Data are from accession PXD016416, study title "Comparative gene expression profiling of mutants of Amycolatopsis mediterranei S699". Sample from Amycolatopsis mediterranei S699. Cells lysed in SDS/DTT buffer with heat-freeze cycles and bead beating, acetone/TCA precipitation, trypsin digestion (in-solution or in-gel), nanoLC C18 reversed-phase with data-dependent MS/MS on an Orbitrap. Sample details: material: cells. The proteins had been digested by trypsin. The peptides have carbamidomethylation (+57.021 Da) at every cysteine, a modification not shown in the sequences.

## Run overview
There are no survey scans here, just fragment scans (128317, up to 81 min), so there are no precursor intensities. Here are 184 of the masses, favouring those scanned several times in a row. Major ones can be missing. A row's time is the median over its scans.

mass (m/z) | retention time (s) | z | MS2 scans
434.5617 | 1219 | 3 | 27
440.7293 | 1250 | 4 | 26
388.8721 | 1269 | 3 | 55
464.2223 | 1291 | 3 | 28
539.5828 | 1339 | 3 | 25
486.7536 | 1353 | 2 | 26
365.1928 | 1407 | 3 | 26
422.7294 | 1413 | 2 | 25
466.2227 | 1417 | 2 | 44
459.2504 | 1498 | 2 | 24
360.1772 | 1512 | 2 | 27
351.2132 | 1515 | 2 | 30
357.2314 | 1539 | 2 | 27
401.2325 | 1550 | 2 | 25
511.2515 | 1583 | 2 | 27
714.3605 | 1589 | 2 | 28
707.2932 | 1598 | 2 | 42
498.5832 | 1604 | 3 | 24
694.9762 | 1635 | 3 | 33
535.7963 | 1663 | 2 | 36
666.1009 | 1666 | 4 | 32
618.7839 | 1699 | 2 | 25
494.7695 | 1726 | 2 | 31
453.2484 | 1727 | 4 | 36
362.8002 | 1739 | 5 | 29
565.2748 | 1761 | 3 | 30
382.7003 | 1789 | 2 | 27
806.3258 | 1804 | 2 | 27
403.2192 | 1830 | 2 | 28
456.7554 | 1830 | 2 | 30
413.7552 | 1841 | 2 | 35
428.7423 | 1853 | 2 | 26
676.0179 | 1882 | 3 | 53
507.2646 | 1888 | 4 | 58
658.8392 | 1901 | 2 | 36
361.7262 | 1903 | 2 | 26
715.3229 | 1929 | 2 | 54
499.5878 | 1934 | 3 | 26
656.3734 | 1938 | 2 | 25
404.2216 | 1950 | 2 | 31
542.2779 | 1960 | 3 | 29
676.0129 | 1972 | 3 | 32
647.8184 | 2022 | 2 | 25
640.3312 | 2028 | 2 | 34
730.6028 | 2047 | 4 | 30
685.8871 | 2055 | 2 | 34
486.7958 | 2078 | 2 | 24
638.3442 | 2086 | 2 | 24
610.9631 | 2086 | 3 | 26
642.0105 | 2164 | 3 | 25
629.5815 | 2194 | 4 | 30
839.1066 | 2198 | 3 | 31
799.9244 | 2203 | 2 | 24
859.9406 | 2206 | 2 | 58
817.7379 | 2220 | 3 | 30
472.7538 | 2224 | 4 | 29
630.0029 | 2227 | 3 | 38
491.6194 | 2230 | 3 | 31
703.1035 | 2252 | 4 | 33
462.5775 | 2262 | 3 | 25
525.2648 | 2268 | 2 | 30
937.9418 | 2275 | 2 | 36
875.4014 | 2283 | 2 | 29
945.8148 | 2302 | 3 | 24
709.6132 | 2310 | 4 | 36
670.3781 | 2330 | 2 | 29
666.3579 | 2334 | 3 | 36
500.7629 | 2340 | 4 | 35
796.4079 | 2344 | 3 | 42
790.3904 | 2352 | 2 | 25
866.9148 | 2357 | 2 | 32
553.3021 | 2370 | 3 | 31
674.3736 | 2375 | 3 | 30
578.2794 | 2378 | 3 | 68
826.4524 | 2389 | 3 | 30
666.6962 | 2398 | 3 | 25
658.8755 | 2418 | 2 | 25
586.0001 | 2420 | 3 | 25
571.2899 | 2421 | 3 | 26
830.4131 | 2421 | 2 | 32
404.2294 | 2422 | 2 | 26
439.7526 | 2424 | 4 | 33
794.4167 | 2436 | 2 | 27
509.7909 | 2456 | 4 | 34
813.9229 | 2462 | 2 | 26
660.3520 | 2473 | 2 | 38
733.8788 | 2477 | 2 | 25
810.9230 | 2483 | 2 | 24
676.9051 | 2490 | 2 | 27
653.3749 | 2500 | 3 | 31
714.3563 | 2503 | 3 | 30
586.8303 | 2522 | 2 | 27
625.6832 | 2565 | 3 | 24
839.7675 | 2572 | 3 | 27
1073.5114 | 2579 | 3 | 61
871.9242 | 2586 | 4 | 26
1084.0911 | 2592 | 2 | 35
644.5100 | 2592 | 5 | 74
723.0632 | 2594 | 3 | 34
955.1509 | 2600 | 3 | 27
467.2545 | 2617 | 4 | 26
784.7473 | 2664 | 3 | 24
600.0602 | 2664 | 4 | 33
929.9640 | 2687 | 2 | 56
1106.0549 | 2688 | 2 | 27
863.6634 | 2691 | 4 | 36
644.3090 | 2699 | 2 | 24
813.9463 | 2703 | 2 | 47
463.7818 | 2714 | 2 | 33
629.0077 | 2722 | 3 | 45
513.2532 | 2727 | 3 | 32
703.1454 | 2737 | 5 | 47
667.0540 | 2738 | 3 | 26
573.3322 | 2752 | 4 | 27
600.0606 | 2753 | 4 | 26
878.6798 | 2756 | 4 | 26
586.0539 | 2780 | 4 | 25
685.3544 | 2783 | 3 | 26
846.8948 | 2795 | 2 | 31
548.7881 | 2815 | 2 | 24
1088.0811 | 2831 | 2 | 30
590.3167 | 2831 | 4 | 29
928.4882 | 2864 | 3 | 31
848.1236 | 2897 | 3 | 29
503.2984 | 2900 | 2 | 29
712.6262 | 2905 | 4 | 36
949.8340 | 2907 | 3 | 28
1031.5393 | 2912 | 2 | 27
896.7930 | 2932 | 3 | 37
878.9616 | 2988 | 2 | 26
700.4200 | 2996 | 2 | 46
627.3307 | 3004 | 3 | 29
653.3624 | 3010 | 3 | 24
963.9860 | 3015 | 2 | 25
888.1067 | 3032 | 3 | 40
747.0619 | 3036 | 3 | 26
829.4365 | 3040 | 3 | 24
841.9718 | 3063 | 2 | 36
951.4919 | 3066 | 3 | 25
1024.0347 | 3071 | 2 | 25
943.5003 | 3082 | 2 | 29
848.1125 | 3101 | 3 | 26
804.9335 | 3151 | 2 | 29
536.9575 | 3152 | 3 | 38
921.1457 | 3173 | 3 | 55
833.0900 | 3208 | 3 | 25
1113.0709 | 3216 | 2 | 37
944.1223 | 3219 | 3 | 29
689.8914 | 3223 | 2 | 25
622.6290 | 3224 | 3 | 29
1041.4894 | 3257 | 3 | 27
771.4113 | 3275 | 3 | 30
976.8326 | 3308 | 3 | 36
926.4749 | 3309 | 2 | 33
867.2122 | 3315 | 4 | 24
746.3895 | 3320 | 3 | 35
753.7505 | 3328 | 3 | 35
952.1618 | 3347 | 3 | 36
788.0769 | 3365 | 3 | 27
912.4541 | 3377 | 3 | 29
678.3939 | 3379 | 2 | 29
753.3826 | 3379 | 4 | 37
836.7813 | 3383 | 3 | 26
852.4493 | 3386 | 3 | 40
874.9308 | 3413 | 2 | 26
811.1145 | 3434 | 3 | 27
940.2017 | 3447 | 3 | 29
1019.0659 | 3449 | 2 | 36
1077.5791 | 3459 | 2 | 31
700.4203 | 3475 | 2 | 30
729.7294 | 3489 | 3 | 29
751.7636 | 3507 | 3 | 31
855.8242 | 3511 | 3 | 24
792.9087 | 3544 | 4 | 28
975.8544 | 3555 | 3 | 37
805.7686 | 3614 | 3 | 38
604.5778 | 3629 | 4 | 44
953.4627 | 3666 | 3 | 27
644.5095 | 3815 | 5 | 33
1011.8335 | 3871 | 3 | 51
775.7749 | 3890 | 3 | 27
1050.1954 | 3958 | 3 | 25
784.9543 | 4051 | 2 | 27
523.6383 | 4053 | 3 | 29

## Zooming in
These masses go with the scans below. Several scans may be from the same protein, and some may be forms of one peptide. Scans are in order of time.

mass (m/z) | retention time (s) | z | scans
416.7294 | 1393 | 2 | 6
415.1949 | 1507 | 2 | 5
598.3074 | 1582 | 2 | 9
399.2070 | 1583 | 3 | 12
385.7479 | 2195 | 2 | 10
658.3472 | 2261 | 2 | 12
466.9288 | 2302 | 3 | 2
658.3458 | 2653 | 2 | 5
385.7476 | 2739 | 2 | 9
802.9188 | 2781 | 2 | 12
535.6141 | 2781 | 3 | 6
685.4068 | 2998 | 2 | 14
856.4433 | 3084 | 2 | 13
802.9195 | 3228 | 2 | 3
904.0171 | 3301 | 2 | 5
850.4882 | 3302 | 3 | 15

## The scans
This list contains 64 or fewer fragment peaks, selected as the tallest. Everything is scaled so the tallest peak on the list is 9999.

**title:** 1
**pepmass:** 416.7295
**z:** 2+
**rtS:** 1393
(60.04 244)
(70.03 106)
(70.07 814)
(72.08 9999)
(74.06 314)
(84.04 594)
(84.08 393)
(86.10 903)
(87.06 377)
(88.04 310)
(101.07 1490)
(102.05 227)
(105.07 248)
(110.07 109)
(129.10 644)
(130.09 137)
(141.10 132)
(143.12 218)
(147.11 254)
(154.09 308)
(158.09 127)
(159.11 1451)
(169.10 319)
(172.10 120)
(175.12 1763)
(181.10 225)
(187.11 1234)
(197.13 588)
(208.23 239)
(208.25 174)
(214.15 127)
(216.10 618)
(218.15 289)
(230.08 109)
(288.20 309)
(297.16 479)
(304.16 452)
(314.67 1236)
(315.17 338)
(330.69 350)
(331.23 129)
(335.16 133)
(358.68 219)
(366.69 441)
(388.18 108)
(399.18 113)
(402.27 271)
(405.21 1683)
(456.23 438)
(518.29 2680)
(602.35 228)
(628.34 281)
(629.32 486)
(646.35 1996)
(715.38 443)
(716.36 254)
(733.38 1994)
Assigned peaks:
60.04,immonium S
72.08,immonium V
74.06,immonium T
84.04,immonium E-H2O
86.10,immonium L/I
101.07,immonium Q
102.05,immonium E
158.09,y1-NH3
159.11,a2
169.10,b2-H2O
175.12,y1
187.11,b2
216.10,int(SQ)
297.16,b3-H2O
304.16,y2
314.67,y5-H2O²⁺
315.17,b3
358.68,y6-NH3²⁺
388.18,y3-NH3
405.21,y3
518.29,y4
628.34,y5-H2O
629.32,y5-NH3
646.35,y5
715.38,y6-H2O
716.36,y6-NH3
733.38,y6
Best hit: VSQLTER
Estimated confidence: near certain

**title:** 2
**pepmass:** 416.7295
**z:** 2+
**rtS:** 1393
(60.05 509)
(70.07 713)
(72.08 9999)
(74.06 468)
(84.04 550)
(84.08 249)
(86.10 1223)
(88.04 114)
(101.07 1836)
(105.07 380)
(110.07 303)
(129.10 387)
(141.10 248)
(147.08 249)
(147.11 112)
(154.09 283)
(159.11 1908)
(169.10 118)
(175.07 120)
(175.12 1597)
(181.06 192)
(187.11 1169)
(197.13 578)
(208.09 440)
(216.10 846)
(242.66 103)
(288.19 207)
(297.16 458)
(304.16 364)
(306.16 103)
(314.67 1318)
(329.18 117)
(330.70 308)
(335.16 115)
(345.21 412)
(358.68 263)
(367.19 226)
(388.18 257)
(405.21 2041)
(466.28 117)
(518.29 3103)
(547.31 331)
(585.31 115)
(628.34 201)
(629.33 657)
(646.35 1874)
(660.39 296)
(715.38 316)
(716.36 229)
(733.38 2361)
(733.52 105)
The same precursor as scan 1 and at about the same time. Shared peaks include scan 1's b2, y1, y2, y3, y4, y5 and y6.
Assigned peaks:
60.05,immonium S
72.08,immonium V
74.06,immonium T
84.04,immonium E-H2O
86.10,immonium L/I
101.07,immonium Q
159.11,a2
169.10,b2-H2O
175.12,y1
187.11,b2
216.10,int(SQ)
297.16,b3-H2O
304.16,y2
314.67,y5-H2O²⁺
329.18,int(SQL)
358.68,y6-NH3²⁺
367.19,y6²⁺
388.18,y3-NH3
405.21,y3
518.29,y4
628.34,y5-H2O
629.33,y5-NH3
646.35,y5
715.38,y6-H2O
733.38,y6
Best hit: VSQLTER
Estimated confidence: near certain

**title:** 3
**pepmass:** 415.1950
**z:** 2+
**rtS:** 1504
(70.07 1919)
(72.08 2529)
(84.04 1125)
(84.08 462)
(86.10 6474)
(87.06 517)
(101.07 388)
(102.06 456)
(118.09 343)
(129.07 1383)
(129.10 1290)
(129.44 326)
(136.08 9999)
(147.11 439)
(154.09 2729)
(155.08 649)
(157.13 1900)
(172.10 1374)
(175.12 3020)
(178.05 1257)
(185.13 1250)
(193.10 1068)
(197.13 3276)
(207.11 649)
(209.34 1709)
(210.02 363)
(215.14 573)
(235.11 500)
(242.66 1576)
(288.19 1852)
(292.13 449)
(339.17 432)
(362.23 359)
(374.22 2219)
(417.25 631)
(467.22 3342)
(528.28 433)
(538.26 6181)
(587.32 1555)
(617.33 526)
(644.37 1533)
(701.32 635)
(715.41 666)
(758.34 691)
Assigned peaks:
84.04,immonium E-H2O
101.07,a2
102.06,immonium E
129.07,b2
136.08,immonium Y
175.12,y1
292.13,b3
467.22,y3
538.26,y4
701.32,y5
758.34,y6
Best hit: AGYAYER
Estimated confidence: near certain

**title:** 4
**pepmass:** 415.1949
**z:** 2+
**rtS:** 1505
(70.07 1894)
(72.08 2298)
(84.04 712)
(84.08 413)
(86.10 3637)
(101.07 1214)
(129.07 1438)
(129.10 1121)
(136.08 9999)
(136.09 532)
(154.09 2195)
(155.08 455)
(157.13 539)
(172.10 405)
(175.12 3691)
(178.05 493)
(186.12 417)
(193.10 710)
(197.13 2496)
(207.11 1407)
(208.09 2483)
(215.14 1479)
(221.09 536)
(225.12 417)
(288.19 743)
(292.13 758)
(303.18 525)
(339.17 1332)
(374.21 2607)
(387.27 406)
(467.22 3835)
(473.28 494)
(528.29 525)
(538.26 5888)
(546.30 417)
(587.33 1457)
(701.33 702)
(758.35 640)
The same precursor as scan 3 and at about the same time. Shared peaks include scan 3's b2, b3, y1, y3, y4, y5 and y6.
Assigned peaks:
84.04,immonium E-H2O
101.07,a2
129.07,b2
136.08,immonium Y
175.12,y1
193.10,int(GY-CO)
221.09,int(GY)
292.13,b3
467.22,y3
538.26,y4
701.33,y5
758.35,y6
Best hit: AGYAYER
Estimated confidence: near certain

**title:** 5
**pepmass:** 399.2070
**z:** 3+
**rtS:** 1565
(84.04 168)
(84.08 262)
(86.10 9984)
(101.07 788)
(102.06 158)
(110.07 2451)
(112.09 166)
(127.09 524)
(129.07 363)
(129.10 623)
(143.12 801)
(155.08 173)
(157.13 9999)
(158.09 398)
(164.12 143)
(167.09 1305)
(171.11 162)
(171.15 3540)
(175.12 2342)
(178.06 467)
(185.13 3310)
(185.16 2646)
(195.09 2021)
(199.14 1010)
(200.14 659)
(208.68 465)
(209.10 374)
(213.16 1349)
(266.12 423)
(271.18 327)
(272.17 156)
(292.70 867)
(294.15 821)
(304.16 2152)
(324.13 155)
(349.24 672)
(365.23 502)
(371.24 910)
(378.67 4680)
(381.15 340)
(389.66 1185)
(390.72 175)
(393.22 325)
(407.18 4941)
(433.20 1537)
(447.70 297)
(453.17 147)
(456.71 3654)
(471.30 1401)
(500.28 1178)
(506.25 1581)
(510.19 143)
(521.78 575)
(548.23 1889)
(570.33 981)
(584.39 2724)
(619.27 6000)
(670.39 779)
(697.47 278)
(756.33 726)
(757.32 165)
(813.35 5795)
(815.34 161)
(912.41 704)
Assigned peaks:
84.04,immonium E-H2O
86.10,immonium L/I
102.06,immonium E
110.07,immonium H
112.09,immonium R-NH3
157.13,a2
158.09,y1-NH3
167.09,int(GH-CO)
171.15,int(VV-CO)
175.12,y1
185.13,b2
185.16,int(LV-CO)
195.09,int(GH)
199.14,int(VV)
209.10,int(HA)
213.16,int(LV)
266.12,int(GHA)
294.15,int(VGH)
304.16,y2
324.13,int(HAD)
378.67,y6²⁺
381.15,int(GHAD)
393.22,int(VVGH)
407.18,y7²⁺
433.20,y3
447.70,y8-H2O²⁺
453.17,int(HADE)
456.71,y8²⁺
506.25,y9²⁺
548.23,y4
619.27,y5
756.33,y6
813.35,y7
912.41,y8
Best hit: ALVVGHADEER
Estimated confidence: near certain

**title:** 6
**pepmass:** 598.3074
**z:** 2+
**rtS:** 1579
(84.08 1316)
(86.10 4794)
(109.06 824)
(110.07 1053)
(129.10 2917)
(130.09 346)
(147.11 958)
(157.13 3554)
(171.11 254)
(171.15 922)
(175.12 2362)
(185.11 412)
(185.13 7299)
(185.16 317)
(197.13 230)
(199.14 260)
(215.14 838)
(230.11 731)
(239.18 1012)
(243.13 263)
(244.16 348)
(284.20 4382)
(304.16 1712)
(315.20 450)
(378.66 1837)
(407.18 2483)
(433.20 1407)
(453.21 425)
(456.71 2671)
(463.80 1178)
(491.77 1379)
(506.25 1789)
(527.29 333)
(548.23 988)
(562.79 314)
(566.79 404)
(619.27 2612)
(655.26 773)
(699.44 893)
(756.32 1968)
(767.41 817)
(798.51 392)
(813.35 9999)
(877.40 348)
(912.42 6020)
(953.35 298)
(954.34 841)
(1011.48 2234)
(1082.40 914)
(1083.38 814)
The same neutral mass as scan 5, at another charge and at about the same time. Shared peaks include that scan's y5, y6, y6²⁺, y7, y7²⁺, y8, y8²⁺ and y9²⁺.
Assigned peaks:
86.10,immonium L/I
110.07,immonium H
157.13,a2
171.15,int(VV-CO)
175.12,y1
185.13,b2
199.14,int(VV)
284.20,b3
304.16,y2
378.66,y6²⁺
407.18,y7²⁺
433.20,y3
456.71,y8²⁺
506.25,y9²⁺
548.23,y4
562.79,y10²⁺
619.27,y5
756.32,y6
813.35,y7
912.42,y8
1011.48,y9
Best hit: ALVVGHADEER
Estimated confidence: near certain

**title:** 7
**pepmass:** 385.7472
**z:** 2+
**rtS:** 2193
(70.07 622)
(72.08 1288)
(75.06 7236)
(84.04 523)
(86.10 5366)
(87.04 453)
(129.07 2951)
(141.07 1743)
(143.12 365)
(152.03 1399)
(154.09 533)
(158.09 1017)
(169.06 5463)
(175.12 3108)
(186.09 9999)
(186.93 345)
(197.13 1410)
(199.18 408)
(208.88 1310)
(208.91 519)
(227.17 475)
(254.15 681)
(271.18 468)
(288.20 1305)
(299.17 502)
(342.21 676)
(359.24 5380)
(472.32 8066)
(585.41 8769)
Assigned peaks:
84.04,immonium Q-NH3
86.10,immonium L/I
158.09,a2
169.06,b2-NH3
175.12,y1
186.09,b2
199.18,int(LL-CO)
227.17,int(LL)
271.18,a3
288.20,y2
299.17,b3
342.21,y3-NH3
359.24,y3
472.32,y4
585.41,y5
Best hit: GQLLALR
Estimated confidence: near certain

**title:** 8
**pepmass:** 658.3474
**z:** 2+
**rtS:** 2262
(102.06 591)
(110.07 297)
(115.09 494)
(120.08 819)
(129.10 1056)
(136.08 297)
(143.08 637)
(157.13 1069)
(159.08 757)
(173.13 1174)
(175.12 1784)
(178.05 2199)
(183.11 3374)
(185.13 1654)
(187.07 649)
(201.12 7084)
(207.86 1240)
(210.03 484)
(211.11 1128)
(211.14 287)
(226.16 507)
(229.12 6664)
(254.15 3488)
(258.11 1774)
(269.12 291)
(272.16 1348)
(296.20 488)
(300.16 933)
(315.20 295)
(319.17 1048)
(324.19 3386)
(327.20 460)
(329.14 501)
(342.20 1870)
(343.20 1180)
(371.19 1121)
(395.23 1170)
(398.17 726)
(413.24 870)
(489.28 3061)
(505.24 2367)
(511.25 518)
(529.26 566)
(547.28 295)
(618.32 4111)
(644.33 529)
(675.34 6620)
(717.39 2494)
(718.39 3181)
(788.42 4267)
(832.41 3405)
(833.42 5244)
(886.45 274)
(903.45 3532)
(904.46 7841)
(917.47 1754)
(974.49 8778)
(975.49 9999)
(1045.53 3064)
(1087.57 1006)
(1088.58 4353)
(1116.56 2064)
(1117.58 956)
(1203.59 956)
Assigned peaks:
102.06,a1
175.12,y1
201.12,a2
211.11,b2-H2O
229.12,b2
258.11,int(AAD)
324.19,b3-H2O
342.20,b3
371.19,int(LAAD)
395.23,b4-H2O
413.24,b4
489.28,y5
618.32,y6
717.39,y7
832.41,y8
903.45,y9
974.49,y10
975.49,y10+i
1087.57,y11
Best hit: EVLAADVEGGSLR
Estimated confidence: near certain

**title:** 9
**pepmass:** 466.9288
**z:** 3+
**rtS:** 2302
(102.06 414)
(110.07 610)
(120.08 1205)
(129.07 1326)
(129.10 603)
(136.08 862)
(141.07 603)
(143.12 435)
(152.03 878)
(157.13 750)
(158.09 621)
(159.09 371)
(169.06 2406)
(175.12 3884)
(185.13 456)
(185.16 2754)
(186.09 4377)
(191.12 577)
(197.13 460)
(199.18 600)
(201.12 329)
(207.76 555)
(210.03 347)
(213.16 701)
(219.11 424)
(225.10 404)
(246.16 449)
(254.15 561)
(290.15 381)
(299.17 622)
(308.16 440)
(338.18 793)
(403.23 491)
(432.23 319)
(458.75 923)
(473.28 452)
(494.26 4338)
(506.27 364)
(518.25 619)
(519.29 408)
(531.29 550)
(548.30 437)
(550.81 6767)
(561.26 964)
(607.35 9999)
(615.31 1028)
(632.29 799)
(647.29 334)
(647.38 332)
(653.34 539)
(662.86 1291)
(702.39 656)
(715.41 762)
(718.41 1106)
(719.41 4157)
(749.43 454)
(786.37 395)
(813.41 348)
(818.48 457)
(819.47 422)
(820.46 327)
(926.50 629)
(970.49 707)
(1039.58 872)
Relative to scan 7, this peptide measures about 628.28 Da heavier. The peaks in common include scan 7's b2, b3 and y1.
Assigned peaks:
102.06,immonium E
157.13,int(LA-CO)
158.09,a2
169.06,b2-NH3
175.12,y1
185.13,int(LA)
186.09,b2
290.15,y2
299.17,b3
458.75,y7²⁺
494.26,y8²⁺
550.81,y9²⁺
607.35,y10²⁺
662.86,y11-NH3²⁺
786.37,y6-NH3
970.49,y8-NH3
Best hit: GQLLALREEVDR
Estimated confidence: near certain
Likely interfering peptide: SHIPAFLAGEEAR/3 at m/z 466.58, with b2 225.10, y2 246.16, b3 338.18, b5 506.27, y5 561.26, b6 653.34

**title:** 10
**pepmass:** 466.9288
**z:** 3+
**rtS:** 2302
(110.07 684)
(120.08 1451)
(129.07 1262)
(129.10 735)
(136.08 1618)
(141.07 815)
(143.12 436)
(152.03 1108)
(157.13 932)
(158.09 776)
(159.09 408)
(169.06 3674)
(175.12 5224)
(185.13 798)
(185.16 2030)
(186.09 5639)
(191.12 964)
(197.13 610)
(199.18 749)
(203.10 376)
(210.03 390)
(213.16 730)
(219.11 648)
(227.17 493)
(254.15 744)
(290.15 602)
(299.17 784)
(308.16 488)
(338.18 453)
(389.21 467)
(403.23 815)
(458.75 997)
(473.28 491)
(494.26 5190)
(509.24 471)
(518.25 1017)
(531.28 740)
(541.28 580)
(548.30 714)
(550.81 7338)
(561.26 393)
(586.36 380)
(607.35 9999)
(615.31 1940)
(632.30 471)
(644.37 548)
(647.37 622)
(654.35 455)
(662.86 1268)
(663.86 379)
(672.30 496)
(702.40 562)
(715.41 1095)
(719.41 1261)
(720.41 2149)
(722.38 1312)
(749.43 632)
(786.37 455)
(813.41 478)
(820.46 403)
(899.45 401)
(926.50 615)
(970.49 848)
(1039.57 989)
Same precursor as scan 9 and at about the same time. The peaks in common include that scan's b2, b3, y1, y2, y7²⁺, y8²⁺, y9²⁺ and y10²⁺.
Assigned peaks:
157.13,int(LA-CO)
158.09,a2
169.06,b2-NH3
175.12,y1
185.13,int(LA)
186.09,b2
199.18,int(LL-CO)
227.17,int(LL)
290.15,y2
299.17,b3
389.21,y3
458.75,y7²⁺
494.26,y8²⁺
518.25,y4
550.81,y9²⁺
607.35,y10²⁺
662.86,y11-NH3²⁺
786.37,y6-NH3
899.45,y7-NH3
970.49,y8-NH3
Best hit: GQLLALREEVDR
Estimated confidence: near certain
Likely interfering peptide: LEEHYLPDLDR/3 at m/z 467.23, with y3 403.23, b4 509.24, y5 615.31, b5 672.30

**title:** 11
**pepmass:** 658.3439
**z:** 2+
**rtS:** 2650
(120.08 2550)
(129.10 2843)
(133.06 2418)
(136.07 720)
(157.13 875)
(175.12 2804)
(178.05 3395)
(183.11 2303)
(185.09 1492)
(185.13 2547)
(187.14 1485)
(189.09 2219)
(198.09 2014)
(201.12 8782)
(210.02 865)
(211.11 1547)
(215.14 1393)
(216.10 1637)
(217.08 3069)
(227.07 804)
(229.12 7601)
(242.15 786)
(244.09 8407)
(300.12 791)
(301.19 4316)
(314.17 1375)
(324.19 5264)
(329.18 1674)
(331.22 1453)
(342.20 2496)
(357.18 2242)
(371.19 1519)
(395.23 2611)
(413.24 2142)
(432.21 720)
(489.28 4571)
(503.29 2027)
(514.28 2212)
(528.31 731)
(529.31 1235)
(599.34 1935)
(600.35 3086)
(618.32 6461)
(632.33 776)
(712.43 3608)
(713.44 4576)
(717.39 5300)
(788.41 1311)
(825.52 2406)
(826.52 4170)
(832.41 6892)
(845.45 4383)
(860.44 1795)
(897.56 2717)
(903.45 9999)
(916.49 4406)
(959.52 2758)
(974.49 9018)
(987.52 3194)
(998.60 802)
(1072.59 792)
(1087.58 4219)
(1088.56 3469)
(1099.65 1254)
The same precursor as scan 8, but 6 min later. The peaks in common include that scan's y1, y5, y6, y7, y8, y9, y10 and y11.
Assigned peaks:
157.13,int(LA-CO)
175.12,y1
185.13,int(LA)
201.12,a2
211.11,b2-H2O
229.12,b2
244.09,int(EGG)
324.19,b3-H2O
342.20,b3
357.18,int(AADV)
371.19,int(LAAD)
395.23,b4-H2O
413.24,b4
489.28,y5
618.32,y6
717.39,y7
832.41,y8
903.45,y9
974.49,y10
1087.58,y11
Best hit: EVLAADVEGGSLR
Estimated confidence: near certain
Likely interfering peptide: SETTALIAVQGPK/2 at m/z 657.87, with b2 217.08, y3 301.19, y5 528.31, y7 712.43, y8 825.52

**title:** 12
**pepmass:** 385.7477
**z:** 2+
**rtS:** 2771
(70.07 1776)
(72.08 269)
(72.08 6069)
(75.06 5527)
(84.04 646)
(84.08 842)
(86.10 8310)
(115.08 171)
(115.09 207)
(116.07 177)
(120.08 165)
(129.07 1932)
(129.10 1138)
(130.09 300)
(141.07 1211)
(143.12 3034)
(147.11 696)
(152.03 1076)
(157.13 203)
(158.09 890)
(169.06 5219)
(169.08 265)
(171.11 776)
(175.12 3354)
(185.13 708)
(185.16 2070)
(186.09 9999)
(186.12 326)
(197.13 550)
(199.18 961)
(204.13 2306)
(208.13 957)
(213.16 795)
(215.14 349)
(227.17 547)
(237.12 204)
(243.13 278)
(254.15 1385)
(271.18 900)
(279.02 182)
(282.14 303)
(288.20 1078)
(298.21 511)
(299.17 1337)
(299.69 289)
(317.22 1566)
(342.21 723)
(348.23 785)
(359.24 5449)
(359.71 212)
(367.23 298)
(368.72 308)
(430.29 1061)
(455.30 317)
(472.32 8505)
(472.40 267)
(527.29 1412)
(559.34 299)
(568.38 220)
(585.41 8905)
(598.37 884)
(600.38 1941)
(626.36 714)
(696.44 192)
The same precursor as scan 7, but 10 min later. The peaks in common include scan 7's b2, b3, y1, y2, y3, y4 and y5.
Assigned peaks:
84.04,immonium Q-NH3
86.10,immonium L/I
157.13,int(LA-CO)
158.09,a2
169.06,b2-NH3
175.12,y1
185.13,int(LA)
186.09,b2
199.18,int(LL-CO)
227.17,int(LL)
271.18,a3
282.14,b3-NH3
288.20,y2
298.21,int(LLA)
299.17,b3
342.21,y3-NH3
359.24,y3
455.30,y4-NH3
472.32,y4
568.38,y5-NH3
585.41,y5
696.44,y6-NH3
Best hit: GQLLALR
Estimated confidence: near certain

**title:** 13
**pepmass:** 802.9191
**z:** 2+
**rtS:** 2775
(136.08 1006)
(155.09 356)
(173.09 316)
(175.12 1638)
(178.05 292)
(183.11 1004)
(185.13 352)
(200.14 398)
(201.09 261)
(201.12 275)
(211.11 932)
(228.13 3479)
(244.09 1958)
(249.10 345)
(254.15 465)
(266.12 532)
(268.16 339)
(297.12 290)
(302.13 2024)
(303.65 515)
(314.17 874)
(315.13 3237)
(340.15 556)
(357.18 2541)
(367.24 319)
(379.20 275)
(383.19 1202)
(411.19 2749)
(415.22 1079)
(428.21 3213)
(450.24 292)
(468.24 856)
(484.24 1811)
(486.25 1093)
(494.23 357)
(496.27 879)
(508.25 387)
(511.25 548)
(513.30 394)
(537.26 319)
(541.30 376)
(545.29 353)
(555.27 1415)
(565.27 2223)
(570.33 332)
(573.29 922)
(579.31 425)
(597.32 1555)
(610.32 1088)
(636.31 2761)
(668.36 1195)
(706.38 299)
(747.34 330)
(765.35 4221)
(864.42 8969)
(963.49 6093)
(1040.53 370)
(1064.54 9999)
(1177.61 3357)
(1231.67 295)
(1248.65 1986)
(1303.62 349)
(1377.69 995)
Assigned peaks:
173.09,int(EA-CO)
175.12,y1
183.11,int(TV-H2O)
185.13,int(AL)
200.14,a2
201.09,int(EA)
201.12,int(TV)
211.11,b2-NH3
228.13,b2
244.09,int(NE)
297.12,int(NEA-H2O)
314.17,int(EAL)
315.13,int(NEA)
340.15,b3-NH3
357.18,b3
411.19,b4-NH3
415.22,int(EALT)
428.21,b4
508.25,y4
513.30,a5
541.30,b5
565.27,y5
636.31,y6
747.34,y7-H2O
765.35,y7
864.42,y8
963.49,y9
1064.54,y10
1177.61,y11
1248.65,y12
1377.69,y13
Best hit: LNEALTVVEAGGFER
Estimated confidence: near certain

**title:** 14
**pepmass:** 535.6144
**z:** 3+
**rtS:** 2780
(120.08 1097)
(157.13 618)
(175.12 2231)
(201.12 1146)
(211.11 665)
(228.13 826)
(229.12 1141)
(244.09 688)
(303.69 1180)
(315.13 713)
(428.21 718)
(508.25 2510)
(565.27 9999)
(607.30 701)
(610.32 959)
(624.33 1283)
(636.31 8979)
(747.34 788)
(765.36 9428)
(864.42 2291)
The same neutral mass as scan 13, at another charge and at about the same time. Shared peaks include scan 13's b2, b4, y1, y4, y5, y6, y7 and y8.
Assigned peaks:
120.08,immonium F
175.12,y1
201.12,int(TV)
211.11,b2-NH3
228.13,b2
229.12,int(VE)
244.09,int(NE)
315.13,int(NEA)
428.21,b4
508.25,y4
565.27,y5
624.33,b6-H2O
636.31,y6
747.34,y7-H2O
765.36,y7
864.42,y8
Best hit: LNEALTVVEAGGFER
Estimated confidence: near certain

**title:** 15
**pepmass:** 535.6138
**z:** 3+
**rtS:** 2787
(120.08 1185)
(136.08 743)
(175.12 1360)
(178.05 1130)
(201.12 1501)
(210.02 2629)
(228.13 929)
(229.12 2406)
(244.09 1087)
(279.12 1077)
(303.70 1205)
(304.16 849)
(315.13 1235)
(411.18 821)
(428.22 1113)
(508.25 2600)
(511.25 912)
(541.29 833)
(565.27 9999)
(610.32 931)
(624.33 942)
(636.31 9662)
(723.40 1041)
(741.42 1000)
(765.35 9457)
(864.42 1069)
The same precursor as scan 14 and at about the same time. Shared peaks include that scan's b2, b4, y1, y4, y5, y6, y7 and y8.
Assigned peaks:
120.08,immonium F
175.12,y1
201.12,int(TV)
228.13,b2
229.12,int(VE)
244.09,int(NE)
304.16,y2
315.13,int(NEA)
411.18,b4-NH3
428.22,b4
508.25,y4
541.29,b5
565.27,y5
624.33,b6-H2O
636.31,y6
723.40,b7-H2O
741.42,b7
765.35,y7
864.42,y8
Best hit: LNEALTVVEAGGFER
Estimated confidence: near certain

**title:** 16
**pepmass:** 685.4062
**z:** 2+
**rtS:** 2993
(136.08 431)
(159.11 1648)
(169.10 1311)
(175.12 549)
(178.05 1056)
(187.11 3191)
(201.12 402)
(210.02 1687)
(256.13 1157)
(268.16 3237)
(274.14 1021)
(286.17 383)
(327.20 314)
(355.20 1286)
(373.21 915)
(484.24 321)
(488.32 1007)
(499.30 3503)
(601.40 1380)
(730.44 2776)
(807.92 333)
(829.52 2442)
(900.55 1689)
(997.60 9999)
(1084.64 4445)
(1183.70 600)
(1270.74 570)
Assigned peaks:
159.11,a2
169.10,b2-H2O
175.12,y1
187.11,b2
201.12,int(LS)
256.13,int(SPA)
268.16,b3-H2O
274.14,int(SVS)
286.17,b3
355.20,b4-H2O
373.21,b4
488.32,y4
499.30,y9²⁺
601.40,y5
730.44,y6
829.52,y7
900.55,y8
997.60,y9
1084.64,y10
1183.70,y11
1270.74,y12
Best hit: VSVSPAVELSLLR
Estimated confidence: near certain

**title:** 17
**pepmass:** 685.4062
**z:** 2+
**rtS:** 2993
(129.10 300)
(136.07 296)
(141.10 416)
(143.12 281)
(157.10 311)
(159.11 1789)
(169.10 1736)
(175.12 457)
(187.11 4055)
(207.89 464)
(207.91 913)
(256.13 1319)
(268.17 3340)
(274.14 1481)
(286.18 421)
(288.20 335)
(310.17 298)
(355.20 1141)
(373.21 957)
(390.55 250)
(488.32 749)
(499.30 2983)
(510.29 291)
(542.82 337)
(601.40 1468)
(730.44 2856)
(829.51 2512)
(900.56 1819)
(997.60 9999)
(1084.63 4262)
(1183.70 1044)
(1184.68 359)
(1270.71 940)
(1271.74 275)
The same precursor as scan 16 and at about the same time. Shared peaks include scan 16's y5, y6, y7, y8, y9, y9²⁺, y10 and y11.
Assigned peaks:
159.11,a2
169.10,b2-H2O
175.12,y1
187.11,b2
256.13,int(SPA)
268.17,b3-H2O
274.14,int(SVS)
286.18,b3
288.20,y2
355.20,b4-H2O
373.21,b4
488.32,y4
499.30,y9²⁺
542.82,y10²⁺
601.40,y5
730.44,y6
829.51,y7
900.56,y8
997.60,y9
1084.63,y10
1183.70,y11
Best hit: VSVSPAVELSLLR
Estimated confidence: near certain

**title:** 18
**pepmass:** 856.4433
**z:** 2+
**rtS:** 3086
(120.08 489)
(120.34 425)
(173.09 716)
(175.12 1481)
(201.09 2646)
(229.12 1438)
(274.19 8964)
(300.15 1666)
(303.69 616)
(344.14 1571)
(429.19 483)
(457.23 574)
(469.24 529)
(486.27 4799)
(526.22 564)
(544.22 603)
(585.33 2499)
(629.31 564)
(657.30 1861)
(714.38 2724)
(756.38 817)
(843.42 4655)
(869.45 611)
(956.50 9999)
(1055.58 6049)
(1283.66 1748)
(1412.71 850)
Assigned peaks:
173.09,a2
175.12,y1
201.09,b2
229.12,int(EV)
274.19,y2
300.15,b3
344.14,int(VED)
429.19,b4
457.23,int(VEDL)
469.24,y4-NH3
486.27,y4
526.22,b5-H2O
544.22,b5
585.33,y5
629.31,a6
657.30,b6
714.38,y6
756.38,b7
843.42,y7
869.45,b8
956.50,y8
1055.58,y9
1283.66,y11
1412.71,y12
Best hit: AEVEDLVLEEVPDVR
Estimated confidence: near certain

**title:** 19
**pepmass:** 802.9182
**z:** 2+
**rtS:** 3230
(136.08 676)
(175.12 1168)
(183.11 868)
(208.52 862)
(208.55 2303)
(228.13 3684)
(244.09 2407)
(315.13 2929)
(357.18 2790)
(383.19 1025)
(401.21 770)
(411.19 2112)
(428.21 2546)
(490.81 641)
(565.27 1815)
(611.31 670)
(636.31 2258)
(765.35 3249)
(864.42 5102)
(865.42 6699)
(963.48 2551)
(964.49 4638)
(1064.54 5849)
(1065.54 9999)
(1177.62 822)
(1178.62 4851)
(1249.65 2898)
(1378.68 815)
Same neutral mass as scan 14, in a different charge state, but 7 min later. The peaks in common include that scan's b2, b4, y1, y5, y6, y7 and y8.
Assigned peaks:
175.12,y1
228.13,b2
244.09,int(NE)
315.13,int(NEA)
357.18,b3
411.19,b4-NH3
428.21,b4
565.27,y5
636.31,y6
765.35,y7
864.42,y8
963.48,y9
1064.54,y10
1177.62,y11
Best hit: LNEALTVVEAGGFER
Estimated confidence: near certain

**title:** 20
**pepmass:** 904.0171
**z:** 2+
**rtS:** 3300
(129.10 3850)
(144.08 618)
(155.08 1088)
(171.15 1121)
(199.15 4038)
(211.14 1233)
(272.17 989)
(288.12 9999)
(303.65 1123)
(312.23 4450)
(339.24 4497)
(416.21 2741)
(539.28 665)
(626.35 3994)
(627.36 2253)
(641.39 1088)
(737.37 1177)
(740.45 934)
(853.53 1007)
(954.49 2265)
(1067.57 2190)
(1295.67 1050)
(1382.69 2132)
Assigned peaks:
155.08,int(PG)
171.15,a2
199.15,b2
211.14,int(PL)
288.12,y3
312.23,b3
339.24,int(PLK)
416.21,y4
626.35,y6
627.36,b6
737.37,y7-NH3
740.45,b7
853.53,b8
954.49,y9
1067.57,y10
1295.67,y12
1382.69,y13
Best hit: VVLLSDLLAEQPLKPGD
Estimated confidence: near certain

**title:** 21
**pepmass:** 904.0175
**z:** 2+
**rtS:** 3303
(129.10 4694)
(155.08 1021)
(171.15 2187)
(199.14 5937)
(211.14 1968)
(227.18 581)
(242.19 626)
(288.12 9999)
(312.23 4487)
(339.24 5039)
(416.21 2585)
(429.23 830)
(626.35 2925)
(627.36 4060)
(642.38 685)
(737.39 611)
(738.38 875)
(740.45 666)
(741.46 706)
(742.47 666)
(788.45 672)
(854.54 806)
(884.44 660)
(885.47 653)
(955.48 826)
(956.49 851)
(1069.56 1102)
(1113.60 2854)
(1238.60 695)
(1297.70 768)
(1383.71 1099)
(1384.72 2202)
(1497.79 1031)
The same precursor as scan 20 and at about the same time. The peaks in common include scan 20's b2, b3, b6, b7, y3, y4 and y6.
Assigned peaks:
155.08,int(PG)
171.15,a2
199.14,b2
211.14,int(PL)
227.18,int(LL)
242.19,int(LK)
288.12,y3
312.23,b3
339.24,int(PLK)
416.21,y4
429.23,int(LLSD)
626.35,y6
627.36,b6
737.39,y7-NH3
740.45,b7
Best hit: VVLLSDLLAEQPLKPGD
Estimated confidence: very likely

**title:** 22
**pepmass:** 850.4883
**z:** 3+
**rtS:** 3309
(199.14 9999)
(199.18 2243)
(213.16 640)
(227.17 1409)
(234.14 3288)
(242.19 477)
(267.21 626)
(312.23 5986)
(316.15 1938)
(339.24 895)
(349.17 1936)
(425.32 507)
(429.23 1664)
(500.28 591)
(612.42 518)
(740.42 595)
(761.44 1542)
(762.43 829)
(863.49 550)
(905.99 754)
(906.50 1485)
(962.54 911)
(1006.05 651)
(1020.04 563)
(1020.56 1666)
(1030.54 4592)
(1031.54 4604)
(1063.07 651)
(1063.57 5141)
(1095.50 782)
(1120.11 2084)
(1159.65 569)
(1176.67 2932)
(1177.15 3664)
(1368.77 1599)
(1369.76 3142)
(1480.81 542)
Compared with scan 21, this peptide measures about 742.42 Da heavier. The peaks in common include that scan's b2 and b3. Shifted by that mass: that scan's y3 to 1030.54 (y10 here), y6 to 1368.77 (y13 here).
Assigned peaks:
199.14,b2
199.18,int(LL-CO)
213.16,int(VL)
227.17,int(LL)
234.14,y2
242.19,int(LK)
312.23,b3
316.15,int(LSD)
339.24,int(PLK)
349.17,y3
425.32,b4
429.23,int(LLSD)
761.44,y7
1030.54,y10
1031.54,y10+i
1063.07,y20²⁺
1368.77,y13
Best hit: VVLLSDLLAEQPLKPGDSLLVDSK
Estimated confidence: very likely

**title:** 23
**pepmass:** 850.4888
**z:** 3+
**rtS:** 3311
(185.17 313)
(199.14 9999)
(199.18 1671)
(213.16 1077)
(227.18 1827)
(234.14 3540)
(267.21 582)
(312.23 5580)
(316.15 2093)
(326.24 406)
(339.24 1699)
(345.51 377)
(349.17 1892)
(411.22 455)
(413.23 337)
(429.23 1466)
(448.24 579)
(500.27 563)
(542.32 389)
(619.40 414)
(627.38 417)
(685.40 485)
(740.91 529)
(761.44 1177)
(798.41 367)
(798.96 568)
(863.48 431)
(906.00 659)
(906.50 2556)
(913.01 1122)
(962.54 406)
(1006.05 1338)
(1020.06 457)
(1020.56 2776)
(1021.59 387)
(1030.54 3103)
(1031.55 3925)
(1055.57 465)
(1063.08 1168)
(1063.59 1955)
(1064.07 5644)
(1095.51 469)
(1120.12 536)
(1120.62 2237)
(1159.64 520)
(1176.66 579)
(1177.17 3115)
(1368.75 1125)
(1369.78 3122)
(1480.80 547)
Same precursor as scan 22 and at about the same time. The peaks in common include scan 22's b2, b3, y2, y3, y7, y10, y13 and y20²⁺.
Assigned peaks:
199.14,b2
234.14,y2
312.23,b3
316.15,int(LSD)
326.24,int(VLL)
339.24,int(PLK)
349.17,y3
429.23,int(LLSD)
448.24,y4
627.38,b6
761.44,y7
1030.54,y10
1031.55,y10+i
1063.08,y20²⁺
1368.75,y13
Best hit: VVLLSDLLAEQPLKPGDSLLVDSK
Estimated confidence: very likely

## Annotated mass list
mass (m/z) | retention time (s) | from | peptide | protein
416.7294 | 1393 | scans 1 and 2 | VSQLTER | arc
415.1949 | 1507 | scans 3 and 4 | AGYAYER | arc
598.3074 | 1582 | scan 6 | ALVVGHADEER | arc
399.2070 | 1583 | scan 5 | ALVVGHADEER | arc
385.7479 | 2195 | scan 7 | GQLLALR | arc
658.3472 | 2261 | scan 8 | EVLAADVEGGSLR | arc
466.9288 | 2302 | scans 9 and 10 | GQLLALREEVDR | arc
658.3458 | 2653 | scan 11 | EVLAADVEGGSLR | arc
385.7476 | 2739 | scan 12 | GQLLALR | arc
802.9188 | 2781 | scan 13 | LNEALTVVEAGGFER | arc
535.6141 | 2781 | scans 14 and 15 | LNEALTVVEAGGFER | arc
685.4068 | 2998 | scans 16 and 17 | VSVSPAVELSLLR | arc
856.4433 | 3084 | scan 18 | AEVEDLVLEEVPDVR | arc
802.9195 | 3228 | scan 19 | LNEALTVVEAGGFER | arc
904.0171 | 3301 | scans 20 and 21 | VVLLSDLLAEQPLKPGD | arc
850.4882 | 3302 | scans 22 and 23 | VVLLSDLLAEQPLKPGDSLLVDSK | arc

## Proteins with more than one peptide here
- Scans 1, 2, 3, 4, 5, 6, 7, 8, 9, 10, 11, 12, 13, 14, 15, 16, 17, 18, 19, 20, 21, 22 and 23: 11 peptides of AAA ATPase forming ring-shaped complexes (arc, A0A9R0NZF4). These scans cover residues 29-35, 48-59, 90-102, 109-123, 132-186 and 190-204 of its 562 residues.